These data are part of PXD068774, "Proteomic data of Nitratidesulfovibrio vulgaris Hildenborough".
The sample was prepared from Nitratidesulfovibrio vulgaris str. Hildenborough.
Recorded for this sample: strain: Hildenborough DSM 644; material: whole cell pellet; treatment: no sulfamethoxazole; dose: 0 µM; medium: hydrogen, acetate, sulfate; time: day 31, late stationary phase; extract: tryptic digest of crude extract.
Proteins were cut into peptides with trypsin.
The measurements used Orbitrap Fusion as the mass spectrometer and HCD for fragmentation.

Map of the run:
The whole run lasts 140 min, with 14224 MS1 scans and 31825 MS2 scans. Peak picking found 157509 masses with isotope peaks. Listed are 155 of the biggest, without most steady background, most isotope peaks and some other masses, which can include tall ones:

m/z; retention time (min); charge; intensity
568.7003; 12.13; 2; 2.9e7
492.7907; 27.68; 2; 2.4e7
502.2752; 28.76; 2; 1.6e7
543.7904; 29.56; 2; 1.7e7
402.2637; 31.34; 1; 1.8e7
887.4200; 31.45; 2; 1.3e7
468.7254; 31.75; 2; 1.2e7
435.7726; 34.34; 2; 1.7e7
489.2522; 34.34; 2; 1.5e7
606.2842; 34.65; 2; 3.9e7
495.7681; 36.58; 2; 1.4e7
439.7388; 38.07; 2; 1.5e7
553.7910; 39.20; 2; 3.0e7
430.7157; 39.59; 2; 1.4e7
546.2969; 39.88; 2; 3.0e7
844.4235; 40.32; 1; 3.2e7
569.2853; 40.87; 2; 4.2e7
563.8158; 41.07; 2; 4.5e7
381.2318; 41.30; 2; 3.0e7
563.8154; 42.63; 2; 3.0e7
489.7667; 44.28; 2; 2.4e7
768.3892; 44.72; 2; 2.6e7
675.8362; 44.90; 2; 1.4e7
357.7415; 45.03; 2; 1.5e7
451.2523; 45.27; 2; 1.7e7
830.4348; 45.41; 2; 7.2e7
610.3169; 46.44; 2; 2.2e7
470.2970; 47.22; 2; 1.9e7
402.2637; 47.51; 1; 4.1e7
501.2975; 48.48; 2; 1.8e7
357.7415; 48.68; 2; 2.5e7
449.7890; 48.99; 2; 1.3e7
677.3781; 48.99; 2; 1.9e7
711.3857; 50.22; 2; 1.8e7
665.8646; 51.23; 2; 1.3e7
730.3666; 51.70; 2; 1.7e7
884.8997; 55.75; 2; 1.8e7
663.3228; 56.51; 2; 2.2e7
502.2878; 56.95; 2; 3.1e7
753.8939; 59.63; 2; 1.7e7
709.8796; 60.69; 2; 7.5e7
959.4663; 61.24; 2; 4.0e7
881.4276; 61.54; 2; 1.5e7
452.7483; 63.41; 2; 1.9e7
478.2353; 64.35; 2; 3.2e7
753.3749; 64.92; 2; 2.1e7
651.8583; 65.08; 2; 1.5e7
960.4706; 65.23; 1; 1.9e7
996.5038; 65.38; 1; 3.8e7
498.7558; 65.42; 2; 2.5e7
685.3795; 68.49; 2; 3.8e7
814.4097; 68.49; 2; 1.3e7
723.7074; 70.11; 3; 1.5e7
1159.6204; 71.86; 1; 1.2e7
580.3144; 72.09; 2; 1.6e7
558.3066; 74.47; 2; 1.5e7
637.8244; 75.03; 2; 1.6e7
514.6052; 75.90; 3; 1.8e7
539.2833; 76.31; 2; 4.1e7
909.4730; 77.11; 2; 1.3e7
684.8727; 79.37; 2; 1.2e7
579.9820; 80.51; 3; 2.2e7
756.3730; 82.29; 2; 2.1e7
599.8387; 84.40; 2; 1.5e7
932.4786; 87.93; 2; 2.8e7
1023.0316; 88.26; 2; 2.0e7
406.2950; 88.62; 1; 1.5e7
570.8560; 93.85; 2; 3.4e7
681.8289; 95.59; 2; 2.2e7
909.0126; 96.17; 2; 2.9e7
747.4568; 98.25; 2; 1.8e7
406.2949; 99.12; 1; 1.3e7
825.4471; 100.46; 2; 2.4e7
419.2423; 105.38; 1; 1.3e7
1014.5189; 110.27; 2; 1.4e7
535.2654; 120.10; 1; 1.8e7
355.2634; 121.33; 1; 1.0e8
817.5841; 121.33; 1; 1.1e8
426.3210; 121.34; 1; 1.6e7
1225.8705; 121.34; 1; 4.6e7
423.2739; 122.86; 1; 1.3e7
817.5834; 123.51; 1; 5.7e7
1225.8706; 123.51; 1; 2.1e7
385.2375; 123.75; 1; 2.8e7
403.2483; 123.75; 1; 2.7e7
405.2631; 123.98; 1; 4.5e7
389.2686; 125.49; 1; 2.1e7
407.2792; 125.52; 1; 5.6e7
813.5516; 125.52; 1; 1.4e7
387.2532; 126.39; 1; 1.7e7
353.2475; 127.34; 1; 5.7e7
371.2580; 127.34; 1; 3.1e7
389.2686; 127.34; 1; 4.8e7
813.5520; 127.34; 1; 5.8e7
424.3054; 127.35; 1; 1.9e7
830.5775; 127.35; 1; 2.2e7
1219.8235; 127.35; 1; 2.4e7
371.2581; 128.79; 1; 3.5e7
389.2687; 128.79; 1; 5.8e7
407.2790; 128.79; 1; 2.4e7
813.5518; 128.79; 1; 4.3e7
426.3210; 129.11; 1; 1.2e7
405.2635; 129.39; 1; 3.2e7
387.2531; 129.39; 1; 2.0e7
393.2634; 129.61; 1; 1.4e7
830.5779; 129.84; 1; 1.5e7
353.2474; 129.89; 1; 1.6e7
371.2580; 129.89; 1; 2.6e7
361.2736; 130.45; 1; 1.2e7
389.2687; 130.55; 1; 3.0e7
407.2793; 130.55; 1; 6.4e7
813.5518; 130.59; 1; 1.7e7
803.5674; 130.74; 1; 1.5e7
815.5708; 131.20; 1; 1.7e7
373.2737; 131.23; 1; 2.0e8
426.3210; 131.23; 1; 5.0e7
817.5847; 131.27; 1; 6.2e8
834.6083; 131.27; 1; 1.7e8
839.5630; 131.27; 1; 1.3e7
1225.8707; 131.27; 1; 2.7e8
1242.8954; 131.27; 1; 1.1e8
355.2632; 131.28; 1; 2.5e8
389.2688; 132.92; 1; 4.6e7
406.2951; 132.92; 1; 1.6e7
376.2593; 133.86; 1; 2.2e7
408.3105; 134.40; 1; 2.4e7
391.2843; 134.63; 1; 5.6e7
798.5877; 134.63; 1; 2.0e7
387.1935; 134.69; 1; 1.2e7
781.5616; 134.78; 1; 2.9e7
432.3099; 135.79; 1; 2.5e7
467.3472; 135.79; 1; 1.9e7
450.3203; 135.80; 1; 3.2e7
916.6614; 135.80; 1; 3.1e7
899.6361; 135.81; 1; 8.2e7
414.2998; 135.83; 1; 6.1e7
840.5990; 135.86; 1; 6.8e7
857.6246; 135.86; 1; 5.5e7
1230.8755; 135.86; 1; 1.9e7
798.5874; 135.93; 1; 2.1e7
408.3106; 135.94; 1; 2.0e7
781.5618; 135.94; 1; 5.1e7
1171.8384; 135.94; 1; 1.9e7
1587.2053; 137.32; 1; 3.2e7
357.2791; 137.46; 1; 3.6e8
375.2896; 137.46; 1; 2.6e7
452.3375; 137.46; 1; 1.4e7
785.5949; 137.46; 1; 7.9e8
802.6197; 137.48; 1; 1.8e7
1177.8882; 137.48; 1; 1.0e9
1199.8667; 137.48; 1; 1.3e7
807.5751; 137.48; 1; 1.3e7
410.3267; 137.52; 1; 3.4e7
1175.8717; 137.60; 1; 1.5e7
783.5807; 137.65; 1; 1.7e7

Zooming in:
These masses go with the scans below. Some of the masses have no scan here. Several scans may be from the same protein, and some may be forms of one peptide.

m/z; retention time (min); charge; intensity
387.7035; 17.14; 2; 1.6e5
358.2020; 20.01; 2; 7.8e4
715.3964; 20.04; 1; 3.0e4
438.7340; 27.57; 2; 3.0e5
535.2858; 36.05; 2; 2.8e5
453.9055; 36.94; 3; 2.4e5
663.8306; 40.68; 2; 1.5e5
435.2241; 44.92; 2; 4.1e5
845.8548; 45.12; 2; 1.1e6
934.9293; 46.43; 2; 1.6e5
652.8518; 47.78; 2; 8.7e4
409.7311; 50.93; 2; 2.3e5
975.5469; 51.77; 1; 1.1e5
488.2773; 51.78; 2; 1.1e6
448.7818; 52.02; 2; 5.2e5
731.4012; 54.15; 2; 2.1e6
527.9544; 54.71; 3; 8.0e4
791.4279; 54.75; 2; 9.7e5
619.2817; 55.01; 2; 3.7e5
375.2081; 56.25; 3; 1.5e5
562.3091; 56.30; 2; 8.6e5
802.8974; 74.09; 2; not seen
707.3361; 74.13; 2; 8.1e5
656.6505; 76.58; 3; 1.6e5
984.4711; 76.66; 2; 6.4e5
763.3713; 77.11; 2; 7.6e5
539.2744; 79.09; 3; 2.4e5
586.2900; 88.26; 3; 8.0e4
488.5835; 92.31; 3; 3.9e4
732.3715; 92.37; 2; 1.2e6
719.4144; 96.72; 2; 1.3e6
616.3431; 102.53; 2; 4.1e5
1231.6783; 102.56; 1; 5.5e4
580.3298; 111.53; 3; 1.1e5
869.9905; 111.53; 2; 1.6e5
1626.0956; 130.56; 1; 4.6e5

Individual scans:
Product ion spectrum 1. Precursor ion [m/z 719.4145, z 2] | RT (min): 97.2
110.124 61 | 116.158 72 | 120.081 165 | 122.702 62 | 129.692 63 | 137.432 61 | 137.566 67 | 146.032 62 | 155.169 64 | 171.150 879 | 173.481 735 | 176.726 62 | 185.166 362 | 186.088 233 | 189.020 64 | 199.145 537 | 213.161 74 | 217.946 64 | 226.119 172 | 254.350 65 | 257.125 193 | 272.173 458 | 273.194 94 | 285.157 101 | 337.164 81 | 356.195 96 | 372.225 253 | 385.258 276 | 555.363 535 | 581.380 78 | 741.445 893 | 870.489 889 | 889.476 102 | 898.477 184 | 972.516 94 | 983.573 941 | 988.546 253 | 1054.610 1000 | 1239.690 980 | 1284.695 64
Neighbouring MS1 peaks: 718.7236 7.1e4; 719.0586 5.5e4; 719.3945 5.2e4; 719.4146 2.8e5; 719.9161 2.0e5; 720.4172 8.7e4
ID: VVGQALEWGIIPR
Confidence: 0.99
Fragment assignments: a2 at 171.150, int. GQ at 186.088, b2 at 199.145, int. GQA at 257.125, y2 at 272.173, int. VGQ at 285.157, int. VGQA at 356.195, y3 at 385.258, y5 at 555.363, y6 at 741.445, y7 at 870.489, y8 at 983.573, y9 at 1054.610, y11 at 1239.690

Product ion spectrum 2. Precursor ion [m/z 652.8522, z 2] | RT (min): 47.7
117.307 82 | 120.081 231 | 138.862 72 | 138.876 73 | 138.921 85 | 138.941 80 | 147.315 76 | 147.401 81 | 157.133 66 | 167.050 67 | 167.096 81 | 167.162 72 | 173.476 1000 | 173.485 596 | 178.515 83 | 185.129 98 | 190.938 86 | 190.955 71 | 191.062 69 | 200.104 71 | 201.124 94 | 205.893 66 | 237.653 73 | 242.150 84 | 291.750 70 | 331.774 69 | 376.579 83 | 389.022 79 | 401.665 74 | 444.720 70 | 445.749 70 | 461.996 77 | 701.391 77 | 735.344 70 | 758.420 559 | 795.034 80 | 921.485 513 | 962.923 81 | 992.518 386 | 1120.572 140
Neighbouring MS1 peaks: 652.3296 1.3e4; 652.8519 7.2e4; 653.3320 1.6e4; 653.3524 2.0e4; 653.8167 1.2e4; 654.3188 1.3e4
ID: LAGAAYGAEQVVR
Confidence: 0.99
Fragment assignments: a2 at 157.133, b2 at 185.129, int. AGA at 200.104, b3 at 242.150, y6 at 701.391, y7 at 758.420, y8 at 921.485, y9 at 992.518, y11 at 1120.572

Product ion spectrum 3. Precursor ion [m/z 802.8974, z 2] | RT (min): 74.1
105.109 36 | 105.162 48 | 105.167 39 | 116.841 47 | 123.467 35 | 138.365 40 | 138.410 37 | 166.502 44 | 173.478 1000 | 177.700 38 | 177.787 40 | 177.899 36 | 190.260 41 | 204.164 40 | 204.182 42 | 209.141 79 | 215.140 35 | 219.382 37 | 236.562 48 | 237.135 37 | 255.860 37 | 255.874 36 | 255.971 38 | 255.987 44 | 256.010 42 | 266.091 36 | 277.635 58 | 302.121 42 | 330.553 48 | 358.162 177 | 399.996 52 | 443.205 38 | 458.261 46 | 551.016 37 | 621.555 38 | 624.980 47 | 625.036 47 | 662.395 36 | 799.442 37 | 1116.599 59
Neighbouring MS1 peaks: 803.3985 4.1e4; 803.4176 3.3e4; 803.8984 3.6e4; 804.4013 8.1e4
ID: IEDMPIEAFTPVDK
Confidence: 0.60
Fragment assignments: a2 at 215.140, b3 at 358.162, y4 at 458.261, y10 at 1116.599

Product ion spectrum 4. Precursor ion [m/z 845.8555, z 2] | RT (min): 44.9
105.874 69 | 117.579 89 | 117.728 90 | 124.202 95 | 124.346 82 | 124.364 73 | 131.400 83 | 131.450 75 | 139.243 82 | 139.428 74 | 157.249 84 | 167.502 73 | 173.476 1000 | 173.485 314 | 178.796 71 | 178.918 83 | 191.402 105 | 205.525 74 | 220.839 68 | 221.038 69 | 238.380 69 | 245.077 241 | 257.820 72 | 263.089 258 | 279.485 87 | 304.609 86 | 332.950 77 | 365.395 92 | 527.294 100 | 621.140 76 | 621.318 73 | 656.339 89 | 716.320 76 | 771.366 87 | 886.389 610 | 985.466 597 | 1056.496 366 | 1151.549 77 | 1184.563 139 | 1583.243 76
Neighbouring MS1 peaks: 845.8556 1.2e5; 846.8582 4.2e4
ID: RADAIEDDVAQDEDE
Confidence: 0.99
Fragment assignments: y2-H2O at 245.077, y2 at 263.089, b5 at 527.294, b6 at 656.339, b7 at 771.366, b8 at 886.389, b9 at 985.466, b10 at 1056.496, b11 at 1184.563

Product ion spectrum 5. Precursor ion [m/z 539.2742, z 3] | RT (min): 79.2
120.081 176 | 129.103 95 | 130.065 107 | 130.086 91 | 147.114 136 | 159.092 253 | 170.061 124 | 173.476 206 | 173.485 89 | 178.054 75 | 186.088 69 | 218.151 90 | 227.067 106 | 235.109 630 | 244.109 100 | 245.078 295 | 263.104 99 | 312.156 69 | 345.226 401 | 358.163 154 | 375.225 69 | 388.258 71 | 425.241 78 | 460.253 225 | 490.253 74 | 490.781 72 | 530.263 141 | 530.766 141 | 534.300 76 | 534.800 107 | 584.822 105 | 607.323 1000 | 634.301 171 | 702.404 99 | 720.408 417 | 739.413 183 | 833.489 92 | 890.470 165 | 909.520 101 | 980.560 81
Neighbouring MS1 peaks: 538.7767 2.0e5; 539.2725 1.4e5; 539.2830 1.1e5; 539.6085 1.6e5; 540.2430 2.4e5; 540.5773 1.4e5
ID: DFNATSAGIHVDGLAK
Confidence: 0.99
Fragment assignments: F immonium at 120.081, y1-H2O at 129.103, y1-NH3 at 130.086, y1 at 147.114, y2 at 218.151, a2 at 235.109, b2 at 263.104, y4 at 388.258, y10(2+) at 490.781, y11(2+) at 534.300, y12(2+) at 584.822, y7 at 739.413, y9 at 909.520, y10 at 980.560
Likely interfering peptide: WGMVIDLDK, 2+, precursor 538.78. Ions: b2 at 244.109, y3 at 375.225, y4 at 490.253, y6 at 702.404, y8 at 890.470

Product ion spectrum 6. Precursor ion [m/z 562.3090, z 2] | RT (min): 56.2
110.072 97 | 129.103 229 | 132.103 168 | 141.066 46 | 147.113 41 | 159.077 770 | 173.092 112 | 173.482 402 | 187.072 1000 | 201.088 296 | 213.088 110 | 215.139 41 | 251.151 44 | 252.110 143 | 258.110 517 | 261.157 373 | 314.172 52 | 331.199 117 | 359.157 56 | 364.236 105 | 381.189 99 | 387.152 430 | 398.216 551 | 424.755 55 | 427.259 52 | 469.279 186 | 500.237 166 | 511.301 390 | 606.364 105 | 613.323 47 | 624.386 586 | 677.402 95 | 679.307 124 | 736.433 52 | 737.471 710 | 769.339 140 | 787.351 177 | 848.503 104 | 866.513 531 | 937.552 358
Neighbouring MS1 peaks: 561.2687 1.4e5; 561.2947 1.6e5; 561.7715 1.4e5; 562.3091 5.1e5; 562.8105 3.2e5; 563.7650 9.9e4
ID: DAAEILLHNK
Confidence: 0.99
Fragment assignments: H immonium at 110.072, y1-H2O at 129.103, y1 at 147.113, a2 at 159.077, int. AE-CO at 173.092, b2 at 187.072, int. AE at 201.088, int. LH at 251.151, int. HN at 252.110, b3 at 258.110, y2 at 261.157, int. AEI at 314.172, a4 at 359.157, int. LLH at 364.236, y3-NH3 at 381.189, b4 at 387.152, y3 at 398.216, y7-H2O(2+) at 424.755, int. AEIL at 427.259, y8(2+) at 469.279, b5 at 500.237, y4 at 511.301, b6 at 613.323, y5 at 624.386, y6 at 737.471, y7-H2O at 848.503, y7 at 866.513, y8 at 937.552

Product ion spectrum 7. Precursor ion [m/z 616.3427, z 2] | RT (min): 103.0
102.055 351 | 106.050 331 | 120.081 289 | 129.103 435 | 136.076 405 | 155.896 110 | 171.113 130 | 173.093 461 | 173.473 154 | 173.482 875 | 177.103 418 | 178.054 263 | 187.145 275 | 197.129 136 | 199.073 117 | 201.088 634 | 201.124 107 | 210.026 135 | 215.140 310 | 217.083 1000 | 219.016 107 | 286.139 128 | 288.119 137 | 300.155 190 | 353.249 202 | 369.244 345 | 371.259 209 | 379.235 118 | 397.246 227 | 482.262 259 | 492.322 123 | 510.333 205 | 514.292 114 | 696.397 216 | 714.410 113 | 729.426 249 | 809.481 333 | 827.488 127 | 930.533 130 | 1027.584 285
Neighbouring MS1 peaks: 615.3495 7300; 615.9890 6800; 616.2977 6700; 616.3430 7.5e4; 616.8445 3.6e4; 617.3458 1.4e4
ID: LTISLLDAVAES
Confidence: 0.90
Fragment assignments: E immonium at 102.055, y1 at 106.050, a2 at 187.145, b2-H2O at 197.129, b2 at 215.140, y2-H2O at 217.083, int. DAV at 286.139, y3-H2O at 288.119, int. LDA at 300.155, b4-H2O at 397.246, b5-H2O at 510.333, b8-H2O at 809.481, b8 at 827.488

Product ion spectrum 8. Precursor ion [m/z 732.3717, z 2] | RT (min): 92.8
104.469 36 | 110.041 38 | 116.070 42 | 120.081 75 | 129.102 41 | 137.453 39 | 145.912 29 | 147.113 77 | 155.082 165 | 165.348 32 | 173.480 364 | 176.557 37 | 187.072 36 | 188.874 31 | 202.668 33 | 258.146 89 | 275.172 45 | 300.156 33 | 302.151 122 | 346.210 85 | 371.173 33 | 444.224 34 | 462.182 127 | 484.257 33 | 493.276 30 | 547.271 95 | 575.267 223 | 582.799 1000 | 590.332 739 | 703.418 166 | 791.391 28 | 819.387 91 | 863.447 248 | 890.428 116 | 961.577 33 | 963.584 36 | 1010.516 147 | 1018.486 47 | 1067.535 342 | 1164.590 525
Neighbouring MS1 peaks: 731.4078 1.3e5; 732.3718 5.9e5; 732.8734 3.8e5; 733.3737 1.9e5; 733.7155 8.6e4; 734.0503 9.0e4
ID: ADIPGFC[+57.0215]LPFAQK
Confidence: 0.99
Fragment assignments: F immonium at 120.081, y1-H2O at 129.102, y1 at 147.113, int. PG at 155.082, b2 at 187.072, y2-NH3 at 258.146, y2 at 275.172, b3 at 300.156, int. PGF at 302.151, y3 at 346.210, int. C[+57.0215]LP at 371.173, int. PFAQ at 444.224, int. PGFC[+57.0215] at 462.182, y4 at 493.276, int. PGFC[+57.0215]L at 575.267, y10(2+) at 582.799, y5 at 590.332, y6 at 703.418, y7 at 863.447, y8 at 1010.516, y9 at 1067.535, y10 at 1164.590

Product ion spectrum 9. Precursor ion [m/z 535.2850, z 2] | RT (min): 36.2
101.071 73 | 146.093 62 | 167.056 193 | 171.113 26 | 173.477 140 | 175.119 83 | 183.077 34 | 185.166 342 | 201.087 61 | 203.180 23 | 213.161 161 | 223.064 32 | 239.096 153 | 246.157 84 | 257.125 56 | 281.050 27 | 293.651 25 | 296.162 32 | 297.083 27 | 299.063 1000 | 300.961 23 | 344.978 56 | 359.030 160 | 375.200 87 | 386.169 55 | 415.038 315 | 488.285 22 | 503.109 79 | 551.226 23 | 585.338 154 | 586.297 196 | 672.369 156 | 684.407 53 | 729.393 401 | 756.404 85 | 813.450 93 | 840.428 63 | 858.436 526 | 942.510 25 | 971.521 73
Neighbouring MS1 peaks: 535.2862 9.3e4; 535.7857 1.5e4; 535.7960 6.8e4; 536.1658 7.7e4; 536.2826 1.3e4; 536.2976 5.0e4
ID: EALGLPQDAR
Confidence: 0.90
Fragment assignments: Q immonium at 101.071, y1 at 175.119, b2-H2O at 183.077, b2 at 201.087, y2 at 246.157, y5(2+) at 293.651, b3-H2O at 296.162, y5 at 586.297, y7 at 756.404
Likely interfering peptide: VLEGPSLAER, 2+, precursor 535.80. Ions: b2 at 213.161, y3 at 375.200, y4 at 488.285, y6 at 672.369, y7 at 729.393, y8 at 858.436, y9 at 971.521

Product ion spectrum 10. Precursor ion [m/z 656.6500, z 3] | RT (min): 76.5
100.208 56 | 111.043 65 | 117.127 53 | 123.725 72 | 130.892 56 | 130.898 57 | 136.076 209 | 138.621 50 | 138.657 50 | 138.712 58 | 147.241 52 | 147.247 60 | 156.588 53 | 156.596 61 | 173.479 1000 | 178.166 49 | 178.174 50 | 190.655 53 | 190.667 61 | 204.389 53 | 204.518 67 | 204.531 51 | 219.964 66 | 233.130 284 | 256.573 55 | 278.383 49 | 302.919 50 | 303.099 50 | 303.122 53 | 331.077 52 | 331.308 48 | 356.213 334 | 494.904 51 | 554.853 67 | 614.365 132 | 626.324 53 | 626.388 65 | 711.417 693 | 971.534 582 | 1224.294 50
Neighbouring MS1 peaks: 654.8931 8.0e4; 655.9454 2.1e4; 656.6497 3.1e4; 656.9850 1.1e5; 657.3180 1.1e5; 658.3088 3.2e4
ID: LC[+57.0215]DTMGYGVPYPGATLPR
Confidence: 0.60
Fragment assignments: Y immonium at 136.076, y7(2+) at 356.213, y6 at 614.365, y7 at 711.417, y9 at 971.534

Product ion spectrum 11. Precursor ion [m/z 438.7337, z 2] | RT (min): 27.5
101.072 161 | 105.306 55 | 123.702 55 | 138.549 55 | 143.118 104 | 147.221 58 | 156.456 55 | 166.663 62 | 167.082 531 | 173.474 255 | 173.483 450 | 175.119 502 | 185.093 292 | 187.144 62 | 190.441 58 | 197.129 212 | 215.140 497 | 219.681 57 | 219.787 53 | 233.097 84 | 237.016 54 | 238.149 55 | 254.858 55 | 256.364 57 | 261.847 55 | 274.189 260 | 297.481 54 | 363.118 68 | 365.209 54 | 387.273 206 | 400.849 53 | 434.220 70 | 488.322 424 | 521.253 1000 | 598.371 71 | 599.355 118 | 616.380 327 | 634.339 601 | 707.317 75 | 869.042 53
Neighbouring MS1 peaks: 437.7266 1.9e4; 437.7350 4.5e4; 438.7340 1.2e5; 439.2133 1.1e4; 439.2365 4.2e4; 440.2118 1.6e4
ID: EMQTLVR
Confidence: 0.99
Fragment assignments: Q immonium at 101.072, y1 at 175.119, a2 at 233.097, y2 at 274.189, y6-H2O(2+) at 365.209, y3 at 387.273, y4 at 488.322, y5-H2O at 598.371, y5-NH3 at 599.355, y5 at 616.380

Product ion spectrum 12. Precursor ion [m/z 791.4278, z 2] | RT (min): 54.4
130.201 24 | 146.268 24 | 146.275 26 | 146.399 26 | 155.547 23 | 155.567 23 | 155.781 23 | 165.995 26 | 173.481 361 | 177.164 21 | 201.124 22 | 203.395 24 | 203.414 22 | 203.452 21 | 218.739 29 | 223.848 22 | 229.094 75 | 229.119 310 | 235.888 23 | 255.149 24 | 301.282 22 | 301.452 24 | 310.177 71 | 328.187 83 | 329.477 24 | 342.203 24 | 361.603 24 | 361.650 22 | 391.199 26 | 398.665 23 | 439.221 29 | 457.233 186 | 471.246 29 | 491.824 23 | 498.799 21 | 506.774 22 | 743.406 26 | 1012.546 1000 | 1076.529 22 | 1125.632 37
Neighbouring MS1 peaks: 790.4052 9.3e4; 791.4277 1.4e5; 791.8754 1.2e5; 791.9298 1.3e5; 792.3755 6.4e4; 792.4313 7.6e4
ID: EVVEIPATSIEAAPR
Confidence: 0.90
Fragment assignments: a2 at 201.124, b2 at 229.119, y2-NH3 at 255.149, b3-H2O at 310.177, b3 at 328.187, int. VEI at 342.203, b4-H2O at 439.221, b4 at 457.233, y10(2+) at 506.774, y7 at 743.406, y10 at 1012.546, y11 at 1125.632

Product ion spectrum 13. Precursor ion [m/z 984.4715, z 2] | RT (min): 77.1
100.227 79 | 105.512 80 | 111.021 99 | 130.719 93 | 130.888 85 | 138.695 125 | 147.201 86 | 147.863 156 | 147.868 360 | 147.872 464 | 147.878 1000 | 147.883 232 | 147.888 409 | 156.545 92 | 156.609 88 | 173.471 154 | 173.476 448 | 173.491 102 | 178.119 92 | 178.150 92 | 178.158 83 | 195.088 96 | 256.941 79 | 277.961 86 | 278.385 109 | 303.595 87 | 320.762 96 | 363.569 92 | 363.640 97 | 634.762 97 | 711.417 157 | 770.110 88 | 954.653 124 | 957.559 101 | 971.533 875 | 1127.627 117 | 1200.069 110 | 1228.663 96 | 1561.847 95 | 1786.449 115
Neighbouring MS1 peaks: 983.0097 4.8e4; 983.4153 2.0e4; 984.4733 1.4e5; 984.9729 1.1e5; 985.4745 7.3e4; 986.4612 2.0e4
ID: LC[+57.0215]DTMGYGVPYPGATLPR
Confidence: 0.60
Fragment assignments: y7 at 711.417, y9 at 971.533, y11 at 1127.627

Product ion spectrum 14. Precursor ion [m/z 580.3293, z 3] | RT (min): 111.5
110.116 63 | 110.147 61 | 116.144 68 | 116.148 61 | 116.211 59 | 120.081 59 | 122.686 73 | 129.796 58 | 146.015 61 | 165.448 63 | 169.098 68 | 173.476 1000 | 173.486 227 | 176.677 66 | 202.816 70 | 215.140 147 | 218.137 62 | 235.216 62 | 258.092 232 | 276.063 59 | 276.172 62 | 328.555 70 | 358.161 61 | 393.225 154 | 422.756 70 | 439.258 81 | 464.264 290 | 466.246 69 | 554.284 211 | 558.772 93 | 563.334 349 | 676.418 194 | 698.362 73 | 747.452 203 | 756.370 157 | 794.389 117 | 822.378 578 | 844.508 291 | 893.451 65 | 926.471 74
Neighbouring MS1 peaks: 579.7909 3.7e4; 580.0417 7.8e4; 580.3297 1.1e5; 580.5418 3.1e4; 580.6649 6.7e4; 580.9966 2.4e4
ID: ELPVIEDVPALVAFAR
Confidence: 0.90
Fragment assignments: F immonium at 120.081, a2 at 215.140, int. IED at 358.161, y3 at 393.225, y8(2+) at 422.756, b4 at 439.258, y4 at 464.264, int. PVIED at 554.284, y5 at 563.334, y6 at 676.418, y7 at 747.452, y8 at 844.508

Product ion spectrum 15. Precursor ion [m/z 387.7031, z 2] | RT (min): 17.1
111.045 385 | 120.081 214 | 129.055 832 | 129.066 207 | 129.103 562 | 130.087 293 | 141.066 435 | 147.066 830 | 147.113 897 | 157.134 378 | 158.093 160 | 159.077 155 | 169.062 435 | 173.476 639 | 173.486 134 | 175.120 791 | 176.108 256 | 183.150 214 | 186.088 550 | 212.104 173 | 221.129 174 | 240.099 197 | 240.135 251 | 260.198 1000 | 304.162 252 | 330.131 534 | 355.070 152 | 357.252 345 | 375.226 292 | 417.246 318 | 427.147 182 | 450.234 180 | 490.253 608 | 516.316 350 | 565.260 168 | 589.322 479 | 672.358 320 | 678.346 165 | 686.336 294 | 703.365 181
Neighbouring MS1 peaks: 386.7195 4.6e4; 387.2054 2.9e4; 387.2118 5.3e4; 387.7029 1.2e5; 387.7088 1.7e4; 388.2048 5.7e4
ID: ANVDDLK
Confidence: 0.99
Fragment assignments: y1-H2O at 129.103, y1-NH3 at 130.087, y1 at 147.113, a2 at 158.093, b2-NH3 at 169.062, b2 at 186.088, y2 at 260.198, int. VDD at 330.131, y3 at 375.226, y4 at 490.253, y5 at 589.322, y6-NH3 at 686.336, y6 at 703.365

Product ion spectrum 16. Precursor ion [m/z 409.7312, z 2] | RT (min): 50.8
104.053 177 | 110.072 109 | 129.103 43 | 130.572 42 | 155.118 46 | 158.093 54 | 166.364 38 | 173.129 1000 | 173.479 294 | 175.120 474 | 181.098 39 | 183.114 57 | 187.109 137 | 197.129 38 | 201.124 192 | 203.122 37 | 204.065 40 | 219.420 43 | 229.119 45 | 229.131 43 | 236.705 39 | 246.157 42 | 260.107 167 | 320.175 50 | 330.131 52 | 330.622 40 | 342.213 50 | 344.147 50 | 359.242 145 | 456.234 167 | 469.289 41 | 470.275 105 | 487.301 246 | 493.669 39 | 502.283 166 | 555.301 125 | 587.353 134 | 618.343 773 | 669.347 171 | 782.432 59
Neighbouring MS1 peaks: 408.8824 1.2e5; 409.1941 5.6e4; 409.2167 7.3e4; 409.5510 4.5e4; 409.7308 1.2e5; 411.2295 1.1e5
ID: SLMQLAR
Confidence: 0.99
Fragment assignments: M immonium at 104.053, y1-NH3 at 158.093, a2 at 173.129, y1 at 175.120, b2-H2O at 183.114, b2 at 201.124, y2-NH3 at 229.131, y2 at 246.157, int. MQ at 260.107, y3-NH3 at 342.213, y3 at 359.242, y4-H2O at 469.289, y4-NH3 at 470.275, y4 at 487.301, b5-H2O at 555.301, y5 at 618.343
Likely interfering peptide: LDDVINVSGHR, 3+, precursor 408.88. Ions: b2 at 229.119, b3 at 344.147, y4 at 456.234, y6 at 669.347, y7 at 782.432

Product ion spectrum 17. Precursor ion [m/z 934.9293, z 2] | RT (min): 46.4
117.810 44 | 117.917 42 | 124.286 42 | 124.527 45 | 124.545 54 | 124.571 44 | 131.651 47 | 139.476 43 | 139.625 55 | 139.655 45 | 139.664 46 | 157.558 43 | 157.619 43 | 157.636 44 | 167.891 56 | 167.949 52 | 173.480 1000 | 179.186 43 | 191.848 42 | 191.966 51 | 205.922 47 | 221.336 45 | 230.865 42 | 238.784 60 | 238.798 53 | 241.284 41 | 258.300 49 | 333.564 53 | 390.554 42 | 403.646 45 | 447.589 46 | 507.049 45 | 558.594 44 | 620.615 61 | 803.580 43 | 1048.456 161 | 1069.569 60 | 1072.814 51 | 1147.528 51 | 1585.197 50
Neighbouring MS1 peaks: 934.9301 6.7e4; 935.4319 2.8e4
ID: ADLTYGTVSNDDEALER
Confidence: 0.60
Fragment assignments: y9 at 1048.456, y10 at 1147.528

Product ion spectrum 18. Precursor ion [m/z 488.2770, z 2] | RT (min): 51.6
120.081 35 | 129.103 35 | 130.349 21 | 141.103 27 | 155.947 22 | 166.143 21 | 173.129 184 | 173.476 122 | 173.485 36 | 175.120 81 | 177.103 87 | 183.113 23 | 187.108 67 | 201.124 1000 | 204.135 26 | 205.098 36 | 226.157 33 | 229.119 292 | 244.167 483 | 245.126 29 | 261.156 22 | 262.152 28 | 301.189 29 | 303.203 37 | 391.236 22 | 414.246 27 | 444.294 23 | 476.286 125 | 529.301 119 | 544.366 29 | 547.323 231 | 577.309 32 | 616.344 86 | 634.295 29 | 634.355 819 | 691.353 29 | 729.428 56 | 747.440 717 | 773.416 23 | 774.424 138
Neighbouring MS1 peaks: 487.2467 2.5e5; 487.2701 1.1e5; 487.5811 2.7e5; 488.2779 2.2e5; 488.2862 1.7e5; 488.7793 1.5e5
ID: DILSATISR
Confidence: 0.99
Fragment assignments: y1 at 175.120, a2 at 201.124, b2 at 229.119, y2-NH3 at 245.126, y2 at 262.152, y4 at 476.286, y5 at 547.323, y6-H2O at 616.344, y6 at 634.355, y7-H2O at 729.428, y7 at 747.440

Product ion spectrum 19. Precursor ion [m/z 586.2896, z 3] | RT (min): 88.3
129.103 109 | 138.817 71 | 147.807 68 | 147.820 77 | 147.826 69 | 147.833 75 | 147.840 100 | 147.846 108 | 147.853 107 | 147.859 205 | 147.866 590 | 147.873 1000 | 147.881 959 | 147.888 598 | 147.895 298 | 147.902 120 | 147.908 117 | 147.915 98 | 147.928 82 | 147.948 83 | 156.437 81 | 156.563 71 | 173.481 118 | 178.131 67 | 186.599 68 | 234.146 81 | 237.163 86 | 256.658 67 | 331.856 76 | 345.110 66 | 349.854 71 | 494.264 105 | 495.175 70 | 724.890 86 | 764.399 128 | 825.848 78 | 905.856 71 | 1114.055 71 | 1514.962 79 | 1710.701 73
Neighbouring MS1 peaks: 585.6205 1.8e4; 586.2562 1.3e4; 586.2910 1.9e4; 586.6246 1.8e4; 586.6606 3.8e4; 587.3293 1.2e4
ID: DNPELYRDIFPYSK
Confidence: 0.60
Fragment assignments: y1-H2O at 129.103, y2 at 234.146, y4 at 494.264, y12(2+) at 764.399

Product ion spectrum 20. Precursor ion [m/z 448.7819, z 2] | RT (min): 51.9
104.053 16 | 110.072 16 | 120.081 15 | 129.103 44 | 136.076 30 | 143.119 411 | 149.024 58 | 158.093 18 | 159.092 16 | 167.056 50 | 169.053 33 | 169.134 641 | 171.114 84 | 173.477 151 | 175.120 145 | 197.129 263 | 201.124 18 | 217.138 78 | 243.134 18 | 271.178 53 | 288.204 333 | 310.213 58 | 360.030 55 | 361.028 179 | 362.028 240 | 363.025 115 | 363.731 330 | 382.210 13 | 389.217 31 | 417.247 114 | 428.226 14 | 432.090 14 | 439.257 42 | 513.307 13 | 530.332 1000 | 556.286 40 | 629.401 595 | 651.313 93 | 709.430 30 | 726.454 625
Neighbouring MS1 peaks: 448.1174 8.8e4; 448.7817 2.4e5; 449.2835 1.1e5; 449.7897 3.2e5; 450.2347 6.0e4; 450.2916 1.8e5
ID: AVPVLELR
Confidence: 0.99
Fragment assignments: a2 at 143.119, y1-NH3 at 158.093, int. VP-CO at 169.134, b2 at 171.114, y1 at 175.120, int. VP at 197.129, int. LE at 243.134, y2-NH3 at 271.178, y2 at 288.204, int. PVL at 310.213, y6(2+) at 363.731, y3 at 417.247, int. PVLE at 439.257, y4-NH3 at 513.307, y4 at 530.332, y5 at 629.401, y6-NH3 at 709.430, y6 at 726.454

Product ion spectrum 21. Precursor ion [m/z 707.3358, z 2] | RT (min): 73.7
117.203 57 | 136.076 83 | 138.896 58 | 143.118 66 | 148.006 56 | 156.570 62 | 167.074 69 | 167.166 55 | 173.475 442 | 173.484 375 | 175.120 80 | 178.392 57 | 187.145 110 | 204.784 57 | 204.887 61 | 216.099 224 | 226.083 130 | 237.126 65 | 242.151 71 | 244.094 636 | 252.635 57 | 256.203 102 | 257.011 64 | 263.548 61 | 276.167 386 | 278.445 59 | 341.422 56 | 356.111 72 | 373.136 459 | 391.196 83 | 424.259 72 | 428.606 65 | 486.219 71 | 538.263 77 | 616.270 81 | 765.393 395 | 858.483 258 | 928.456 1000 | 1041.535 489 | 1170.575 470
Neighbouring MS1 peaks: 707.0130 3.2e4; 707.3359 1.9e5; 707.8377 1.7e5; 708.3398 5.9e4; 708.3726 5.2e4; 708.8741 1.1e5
ID: NEEIYNIFDTR
Confidence: 0.99
Fragment assignments: Y immonium at 136.076, y1 at 175.120, a2 at 216.099, b2-H2O at 226.083, b2 at 244.094, y2 at 276.167, b3-NH3 at 356.111, b3 at 373.136, y3 at 391.196, b4 at 486.219, y4 at 538.263, y6 at 765.393, y7 at 928.456, y8 at 1041.535, y9 at 1170.575

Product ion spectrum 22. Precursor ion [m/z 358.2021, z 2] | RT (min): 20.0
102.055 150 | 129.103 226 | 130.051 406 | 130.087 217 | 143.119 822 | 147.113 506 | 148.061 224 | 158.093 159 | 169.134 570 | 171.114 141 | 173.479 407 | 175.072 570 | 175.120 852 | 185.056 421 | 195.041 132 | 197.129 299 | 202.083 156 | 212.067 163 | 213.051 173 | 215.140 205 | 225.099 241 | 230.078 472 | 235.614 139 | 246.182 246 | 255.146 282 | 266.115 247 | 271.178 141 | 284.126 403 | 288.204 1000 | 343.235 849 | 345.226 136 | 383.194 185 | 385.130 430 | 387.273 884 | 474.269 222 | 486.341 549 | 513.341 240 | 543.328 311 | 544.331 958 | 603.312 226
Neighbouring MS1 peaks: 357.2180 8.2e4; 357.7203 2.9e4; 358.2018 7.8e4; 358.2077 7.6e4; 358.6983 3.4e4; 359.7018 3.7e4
ID: DSGLPVK
Confidence: 0.99
Fragment assignments: y1-H2O at 129.103, y1-NH3 at 130.087, y1 at 147.113, a2 at 175.072, b2-H2O at 185.056, y2 at 246.182, y3 at 343.235, y5 at 513.341

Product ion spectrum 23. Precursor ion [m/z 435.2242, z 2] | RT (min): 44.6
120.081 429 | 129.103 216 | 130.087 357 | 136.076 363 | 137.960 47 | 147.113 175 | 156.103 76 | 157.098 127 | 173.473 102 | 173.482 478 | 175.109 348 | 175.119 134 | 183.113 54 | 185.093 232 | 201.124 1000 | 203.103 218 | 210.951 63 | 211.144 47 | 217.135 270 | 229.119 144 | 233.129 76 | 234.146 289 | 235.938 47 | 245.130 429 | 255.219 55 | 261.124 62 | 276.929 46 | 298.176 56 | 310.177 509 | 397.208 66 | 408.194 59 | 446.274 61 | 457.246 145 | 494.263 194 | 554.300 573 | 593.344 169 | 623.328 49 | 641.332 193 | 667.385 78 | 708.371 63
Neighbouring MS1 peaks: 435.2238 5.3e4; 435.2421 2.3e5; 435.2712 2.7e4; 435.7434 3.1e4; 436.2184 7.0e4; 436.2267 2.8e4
ID: DIFPYSK
Confidence: 0.99
Fragment assignments: F immonium at 120.081, y1-H2O at 129.103, y1-NH3 at 130.087, Y immonium at 136.076, y1 at 147.113, a2 at 201.124, int. FP-CO at 217.135, b2 at 229.119, int. PY-CO at 233.129, y2 at 234.146, int. FP at 245.130, int. PY at 261.124, y3 at 397.208, int. FPY at 408.194, y4 at 494.263, y5 at 641.332

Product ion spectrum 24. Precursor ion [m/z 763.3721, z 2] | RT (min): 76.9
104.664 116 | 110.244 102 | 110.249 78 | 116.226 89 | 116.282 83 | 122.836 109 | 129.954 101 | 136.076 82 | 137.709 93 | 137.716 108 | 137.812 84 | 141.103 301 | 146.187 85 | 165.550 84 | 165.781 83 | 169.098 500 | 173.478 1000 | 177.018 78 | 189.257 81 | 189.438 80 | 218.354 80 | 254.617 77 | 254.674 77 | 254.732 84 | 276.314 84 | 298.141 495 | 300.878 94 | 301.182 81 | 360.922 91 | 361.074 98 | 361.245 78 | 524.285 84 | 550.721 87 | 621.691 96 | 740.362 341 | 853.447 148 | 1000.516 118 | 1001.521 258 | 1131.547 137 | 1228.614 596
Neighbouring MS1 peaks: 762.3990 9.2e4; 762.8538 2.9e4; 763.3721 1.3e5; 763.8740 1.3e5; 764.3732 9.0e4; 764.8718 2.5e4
ID: PAEPMFITDTTFR
Confidence: 0.99
Fragment assignments: a2 at 141.103, b2 at 169.098, b3 at 298.141, y4 at 524.285, y6 at 740.362, y7 at 853.447, y8 at 1000.516, y9 at 1131.547, y10 at 1228.614

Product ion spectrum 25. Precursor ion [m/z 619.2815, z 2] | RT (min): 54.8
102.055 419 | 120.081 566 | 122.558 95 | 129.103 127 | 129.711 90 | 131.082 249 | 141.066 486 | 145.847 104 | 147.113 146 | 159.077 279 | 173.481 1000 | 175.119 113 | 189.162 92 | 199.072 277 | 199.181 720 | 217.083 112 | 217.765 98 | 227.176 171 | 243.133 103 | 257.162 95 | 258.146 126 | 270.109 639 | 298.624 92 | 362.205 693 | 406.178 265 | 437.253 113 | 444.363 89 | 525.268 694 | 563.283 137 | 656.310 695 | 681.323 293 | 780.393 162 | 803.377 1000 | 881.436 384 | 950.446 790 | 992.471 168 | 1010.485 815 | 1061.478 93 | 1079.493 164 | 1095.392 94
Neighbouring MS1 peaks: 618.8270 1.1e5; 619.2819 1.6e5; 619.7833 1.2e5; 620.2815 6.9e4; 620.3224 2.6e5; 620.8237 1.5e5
ID: ASEFFMYSQK
Confidence: 0.99
Fragment assignments: E immonium at 102.055, F immonium at 120.081, y1-H2O at 129.103, a2 at 131.082, b2-H2O at 141.066, y1 at 147.113, b2 at 159.077, int. SE-H2O at 199.072, int. SE at 217.083, y2-H2O at 257.162, y2-NH3 at 258.146, b3-H2O at 270.109, y3 at 362.205, y4 at 525.268, y5 at 656.310, y6 at 803.377, y7 at 950.446, y8-H2O at 1061.478, y8 at 1079.493

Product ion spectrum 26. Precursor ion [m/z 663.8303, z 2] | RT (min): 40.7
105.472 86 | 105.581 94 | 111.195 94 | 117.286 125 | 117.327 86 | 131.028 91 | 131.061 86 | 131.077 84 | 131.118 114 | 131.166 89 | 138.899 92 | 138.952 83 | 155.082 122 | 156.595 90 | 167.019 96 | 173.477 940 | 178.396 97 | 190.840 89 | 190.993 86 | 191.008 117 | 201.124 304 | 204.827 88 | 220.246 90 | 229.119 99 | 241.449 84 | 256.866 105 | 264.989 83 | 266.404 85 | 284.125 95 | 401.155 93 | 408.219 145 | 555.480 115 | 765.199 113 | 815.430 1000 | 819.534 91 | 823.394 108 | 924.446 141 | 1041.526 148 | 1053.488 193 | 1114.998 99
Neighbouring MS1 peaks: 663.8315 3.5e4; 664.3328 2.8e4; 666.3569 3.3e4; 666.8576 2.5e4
ID: DLGPEPLETEAR
Confidence: 0.50
Fragment assignments: a2 at 201.124, b2 at 229.119, int. GPE at 284.125, y7(2+) at 408.219, y7 at 815.430, y9 at 1041.526

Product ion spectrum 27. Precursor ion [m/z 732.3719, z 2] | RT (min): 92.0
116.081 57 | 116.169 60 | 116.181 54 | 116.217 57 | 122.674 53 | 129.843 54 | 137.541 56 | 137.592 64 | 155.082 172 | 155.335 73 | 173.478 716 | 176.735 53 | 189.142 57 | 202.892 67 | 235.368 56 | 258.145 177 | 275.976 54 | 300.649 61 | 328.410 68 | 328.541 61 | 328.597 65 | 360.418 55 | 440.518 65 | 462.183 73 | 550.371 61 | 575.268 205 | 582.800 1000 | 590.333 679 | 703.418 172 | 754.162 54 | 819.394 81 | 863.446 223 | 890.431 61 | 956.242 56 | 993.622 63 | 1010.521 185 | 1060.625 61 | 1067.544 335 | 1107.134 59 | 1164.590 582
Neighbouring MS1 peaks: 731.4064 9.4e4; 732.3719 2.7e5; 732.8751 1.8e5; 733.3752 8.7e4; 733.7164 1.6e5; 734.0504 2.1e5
Same precursor as scan 8. The peaks in common include scan 8's y5, y6, y7, y8, y9, y10 and y10(2+).
ID: ADIPGFC[+57.0215]LPFAQK
Confidence: 0.99
Fragment assignments: int. PG at 155.082, y2-NH3 at 258.145, int. PGFC[+57.0215] at 462.183, int. PGFC[+57.0215]L at 575.268, y10(2+) at 582.800, y5 at 590.333, y6 at 703.418, y7 at 863.446, y8 at 1010.521, y9 at 1067.544, y10 at 1164.590

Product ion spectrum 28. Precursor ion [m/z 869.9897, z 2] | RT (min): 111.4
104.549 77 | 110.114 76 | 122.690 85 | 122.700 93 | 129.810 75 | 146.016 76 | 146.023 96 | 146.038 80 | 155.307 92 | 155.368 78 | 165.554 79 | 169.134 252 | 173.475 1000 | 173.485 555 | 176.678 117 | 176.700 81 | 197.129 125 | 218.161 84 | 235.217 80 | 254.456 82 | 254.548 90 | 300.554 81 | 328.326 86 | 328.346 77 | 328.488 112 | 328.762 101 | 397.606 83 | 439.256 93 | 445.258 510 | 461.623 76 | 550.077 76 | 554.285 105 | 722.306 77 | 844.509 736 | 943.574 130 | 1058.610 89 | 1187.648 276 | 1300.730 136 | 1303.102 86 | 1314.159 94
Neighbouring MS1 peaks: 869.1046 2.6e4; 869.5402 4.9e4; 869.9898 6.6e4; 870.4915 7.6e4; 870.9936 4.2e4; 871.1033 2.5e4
ID: ELPVIEDVPALVAFAR
Confidence: 0.90
Fragment assignments: b4 at 439.256, int. PVIED at 554.285, y8 at 844.509, y9 at 943.574, y10 at 1058.610, y11 at 1187.648, y12 at 1300.730

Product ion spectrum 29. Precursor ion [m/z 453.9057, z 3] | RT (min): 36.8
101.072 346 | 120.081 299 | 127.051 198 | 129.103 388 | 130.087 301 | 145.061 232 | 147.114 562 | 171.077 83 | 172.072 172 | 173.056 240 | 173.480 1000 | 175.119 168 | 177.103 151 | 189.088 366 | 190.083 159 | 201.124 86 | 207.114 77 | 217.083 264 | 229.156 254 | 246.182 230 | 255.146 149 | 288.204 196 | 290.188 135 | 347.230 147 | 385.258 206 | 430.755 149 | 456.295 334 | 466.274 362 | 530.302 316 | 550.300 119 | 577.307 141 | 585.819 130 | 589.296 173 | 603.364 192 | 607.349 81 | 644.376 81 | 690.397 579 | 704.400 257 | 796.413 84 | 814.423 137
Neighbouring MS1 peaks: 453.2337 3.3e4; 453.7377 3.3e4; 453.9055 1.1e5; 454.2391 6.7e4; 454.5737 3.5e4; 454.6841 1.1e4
ID: DGQQARPPYTVK
Confidence: 0.99
Fragment assignments: Q immonium at 101.072, y1-H2O at 129.103, y1-NH3 at 130.087, a2 at 145.061, y1 at 147.114, b2 at 173.056, y2-NH3 at 229.156, y2 at 246.182, y3 at 347.230, y7(2+) at 430.755, y8(2+) at 466.274, y9(2+) at 530.302, y10-NH3(2+) at 585.819, y5 at 607.349, y6 at 704.400

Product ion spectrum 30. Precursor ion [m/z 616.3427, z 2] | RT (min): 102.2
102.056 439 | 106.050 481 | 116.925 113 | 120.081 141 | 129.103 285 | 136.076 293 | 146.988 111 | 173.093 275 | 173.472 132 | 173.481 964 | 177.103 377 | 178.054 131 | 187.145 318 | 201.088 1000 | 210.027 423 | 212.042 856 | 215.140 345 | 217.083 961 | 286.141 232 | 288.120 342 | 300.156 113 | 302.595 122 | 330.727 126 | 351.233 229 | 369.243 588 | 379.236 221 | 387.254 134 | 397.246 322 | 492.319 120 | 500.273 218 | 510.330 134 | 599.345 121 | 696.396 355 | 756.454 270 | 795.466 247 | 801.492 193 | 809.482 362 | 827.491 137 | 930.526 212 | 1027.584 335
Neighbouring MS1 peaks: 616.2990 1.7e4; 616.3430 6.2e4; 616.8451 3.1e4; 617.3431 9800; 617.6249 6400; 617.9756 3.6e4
Same precursor as scan 7. Recurring here: that scan's b2, b8 and y1.
ID: LTISLLDAVAES
Confidence: 0.90
Fragment assignments: E immonium at 102.056, y1 at 106.050, a2 at 187.145, b2 at 215.140, y2-H2O at 217.083, int. DAV at 286.141, y3-H2O at 288.120, int. LDA at 300.156, b4-H2O at 397.246, b5-H2O at 510.330, b7 at 756.454, b8-H2O at 809.482, b8 at 827.491

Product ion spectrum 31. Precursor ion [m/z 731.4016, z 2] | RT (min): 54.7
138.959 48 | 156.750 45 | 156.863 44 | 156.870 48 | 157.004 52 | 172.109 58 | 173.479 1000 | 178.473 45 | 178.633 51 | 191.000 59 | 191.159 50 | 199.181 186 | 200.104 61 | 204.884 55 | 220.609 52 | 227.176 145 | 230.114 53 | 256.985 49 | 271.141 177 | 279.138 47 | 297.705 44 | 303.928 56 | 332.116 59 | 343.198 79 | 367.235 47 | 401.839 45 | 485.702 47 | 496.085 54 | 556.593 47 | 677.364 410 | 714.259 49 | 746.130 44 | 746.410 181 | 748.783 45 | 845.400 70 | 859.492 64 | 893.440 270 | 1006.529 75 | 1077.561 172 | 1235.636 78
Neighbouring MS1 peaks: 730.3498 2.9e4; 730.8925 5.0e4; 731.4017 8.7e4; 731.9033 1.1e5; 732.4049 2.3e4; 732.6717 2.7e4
ID: LLSAAITDPAYQAK
Confidence: 0.90
Fragment assignments: a2 at 199.181, b2 at 227.176, int. SAA at 230.114, int. LSAA at 343.198, b4-H2O at 367.235, y6 at 677.364, y8 at 893.440, y9 at 1006.529, y10 at 1077.561, y12 at 1235.636

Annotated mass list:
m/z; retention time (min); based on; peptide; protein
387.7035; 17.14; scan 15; ANVDDLK; HMGL-like domain protein (Q72F17)
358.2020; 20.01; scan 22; DSGLPVK; HMGL-like domain protein (Q72F17)
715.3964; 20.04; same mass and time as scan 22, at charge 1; DSGLPVK; HMGL-like domain protein (Q72F17)
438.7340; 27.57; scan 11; EMQTLVR; HMGL-like domain protein (Q72F17)
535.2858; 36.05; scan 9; EALGLPQDAR; Nitroreductase family protein (Q72CR3)
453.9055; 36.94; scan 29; DGQQARPPYTVK; HMGL-like domain protein (Q72F17)
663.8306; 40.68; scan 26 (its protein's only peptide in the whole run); DLGPEPLETEAR (uncertain); mutM, if the peptide is right (rests on one peptide)
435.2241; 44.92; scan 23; DIFPYSK; HMGL-like domain protein (Q72F17)
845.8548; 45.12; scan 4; RADAIEDDVAQDEDE; HMGL-like domain protein (Q72F17)
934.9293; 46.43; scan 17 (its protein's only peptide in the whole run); ADLTYGTVSNDDEALER (uncertain); Porin (Q72FE1), if the peptide is right (rests on one peptide)
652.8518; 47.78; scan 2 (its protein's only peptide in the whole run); LAGAAYGAEQVVR; spsF (rests on one peptide)
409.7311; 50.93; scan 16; SLMQLAR; CBS domain protein (Q72AZ0)
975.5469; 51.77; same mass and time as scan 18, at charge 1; DILSATISR; CBS domain protein (Q72AZ0)
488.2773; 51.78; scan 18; DILSATISR; CBS domain protein (Q72AZ0)
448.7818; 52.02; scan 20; AVPVLELR; cheW-1
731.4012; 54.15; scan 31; LLSAAITDPAYQAK; HMGL-like domain protein (Q72F17)
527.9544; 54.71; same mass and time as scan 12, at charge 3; EVVEIPATSIEAAPR; cheW-1
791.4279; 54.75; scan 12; EVVEIPATSIEAAPR; cheW-1
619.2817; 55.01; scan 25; ASEFFMYSQK; HMGL-like domain protein (Q72F17)
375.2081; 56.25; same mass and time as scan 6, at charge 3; DAAEILLHNK; CBS domain protein (Q72AZ0)
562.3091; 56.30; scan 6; DAAEILLHNK; CBS domain protein (Q72AZ0)
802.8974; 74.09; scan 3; IEDMPIEAFTPVDK (uncertain); Nitroreductase family protein (Q72CR3), if the peptide is right
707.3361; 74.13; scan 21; NEEIYNIFDTR; HMGL-like domain protein (Q72F17)
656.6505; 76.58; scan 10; LC[+57.0215]DTMGYGVPYPGATLPR (uncertain); HMGL-like domain protein (Q72F17), if the peptide is right
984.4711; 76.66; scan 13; LC[+57.0215]DTMGYGVPYPGATLPR (uncertain); HMGL-like domain protein (Q72F17), if the peptide is right
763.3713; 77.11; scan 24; PAEPMFITDTTFR; HMGL-like domain protein (Q72F17)
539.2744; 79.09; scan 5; DFNATSAGIHVDGLAK; HMGL-like domain protein (Q72F17)
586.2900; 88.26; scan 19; DNPELYRDIFPYSK (uncertain); HMGL-like domain protein (Q72F17), if the peptide is right
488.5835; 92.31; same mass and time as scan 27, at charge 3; ADIPGFC[+57.0215]LPFAQK; HMGL-like domain protein (Q72F17)
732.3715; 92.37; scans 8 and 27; ADIPGFC[+57.0215]LPFAQK; HMGL-like domain protein (Q72F17)
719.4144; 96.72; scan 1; VVGQALEWGIIPR; HMGL-like domain protein (Q72F17)
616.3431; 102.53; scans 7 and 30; LTISLLDAVAES; CBS domain protein (Q72AZ0)
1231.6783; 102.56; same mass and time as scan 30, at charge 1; LTISLLDAVAES; CBS domain protein (Q72AZ0)
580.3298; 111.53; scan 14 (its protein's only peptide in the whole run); ELPVIEDVPALVAFAR; DUF4851 domain-containing protein (Q72EB9) (rests on one peptide)
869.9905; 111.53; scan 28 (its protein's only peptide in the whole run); ELPVIEDVPALVAFAR; DUF4851 domain-containing protein (Q72EB9) (rests on one peptide)
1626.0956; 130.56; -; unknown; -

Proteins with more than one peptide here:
- Scans 1, 4, 5, 8, 11, 15, 21, 22, 23, 24, 25, 27, 29 and 31: 13 peptides of HMGL-like domain protein (DVU_0398, Q72F17). These scans cover residues 26-32, 47-71, 92-101, 125-131, 170-182, 191-203, 210-216, 345-371, 437-443, 511-524 and 594-608 of its 608 residues. Scans 10, 13 and 19 may belong here too.
- Scans 6, 7, 16, 18 and 30: 4 peptides of CBS domain protein (DVU_1850, Q72AZ0). These scans cover residues 26-32, 53-61, 98-107 and 131-142 of its 142 residues.
- Scans 12 and 20: 2 peptides of Chemotaxis protein CheW (cheW-1, Q72EI6). These scans cover residues 53-60 and 99-113 of its 173 residues.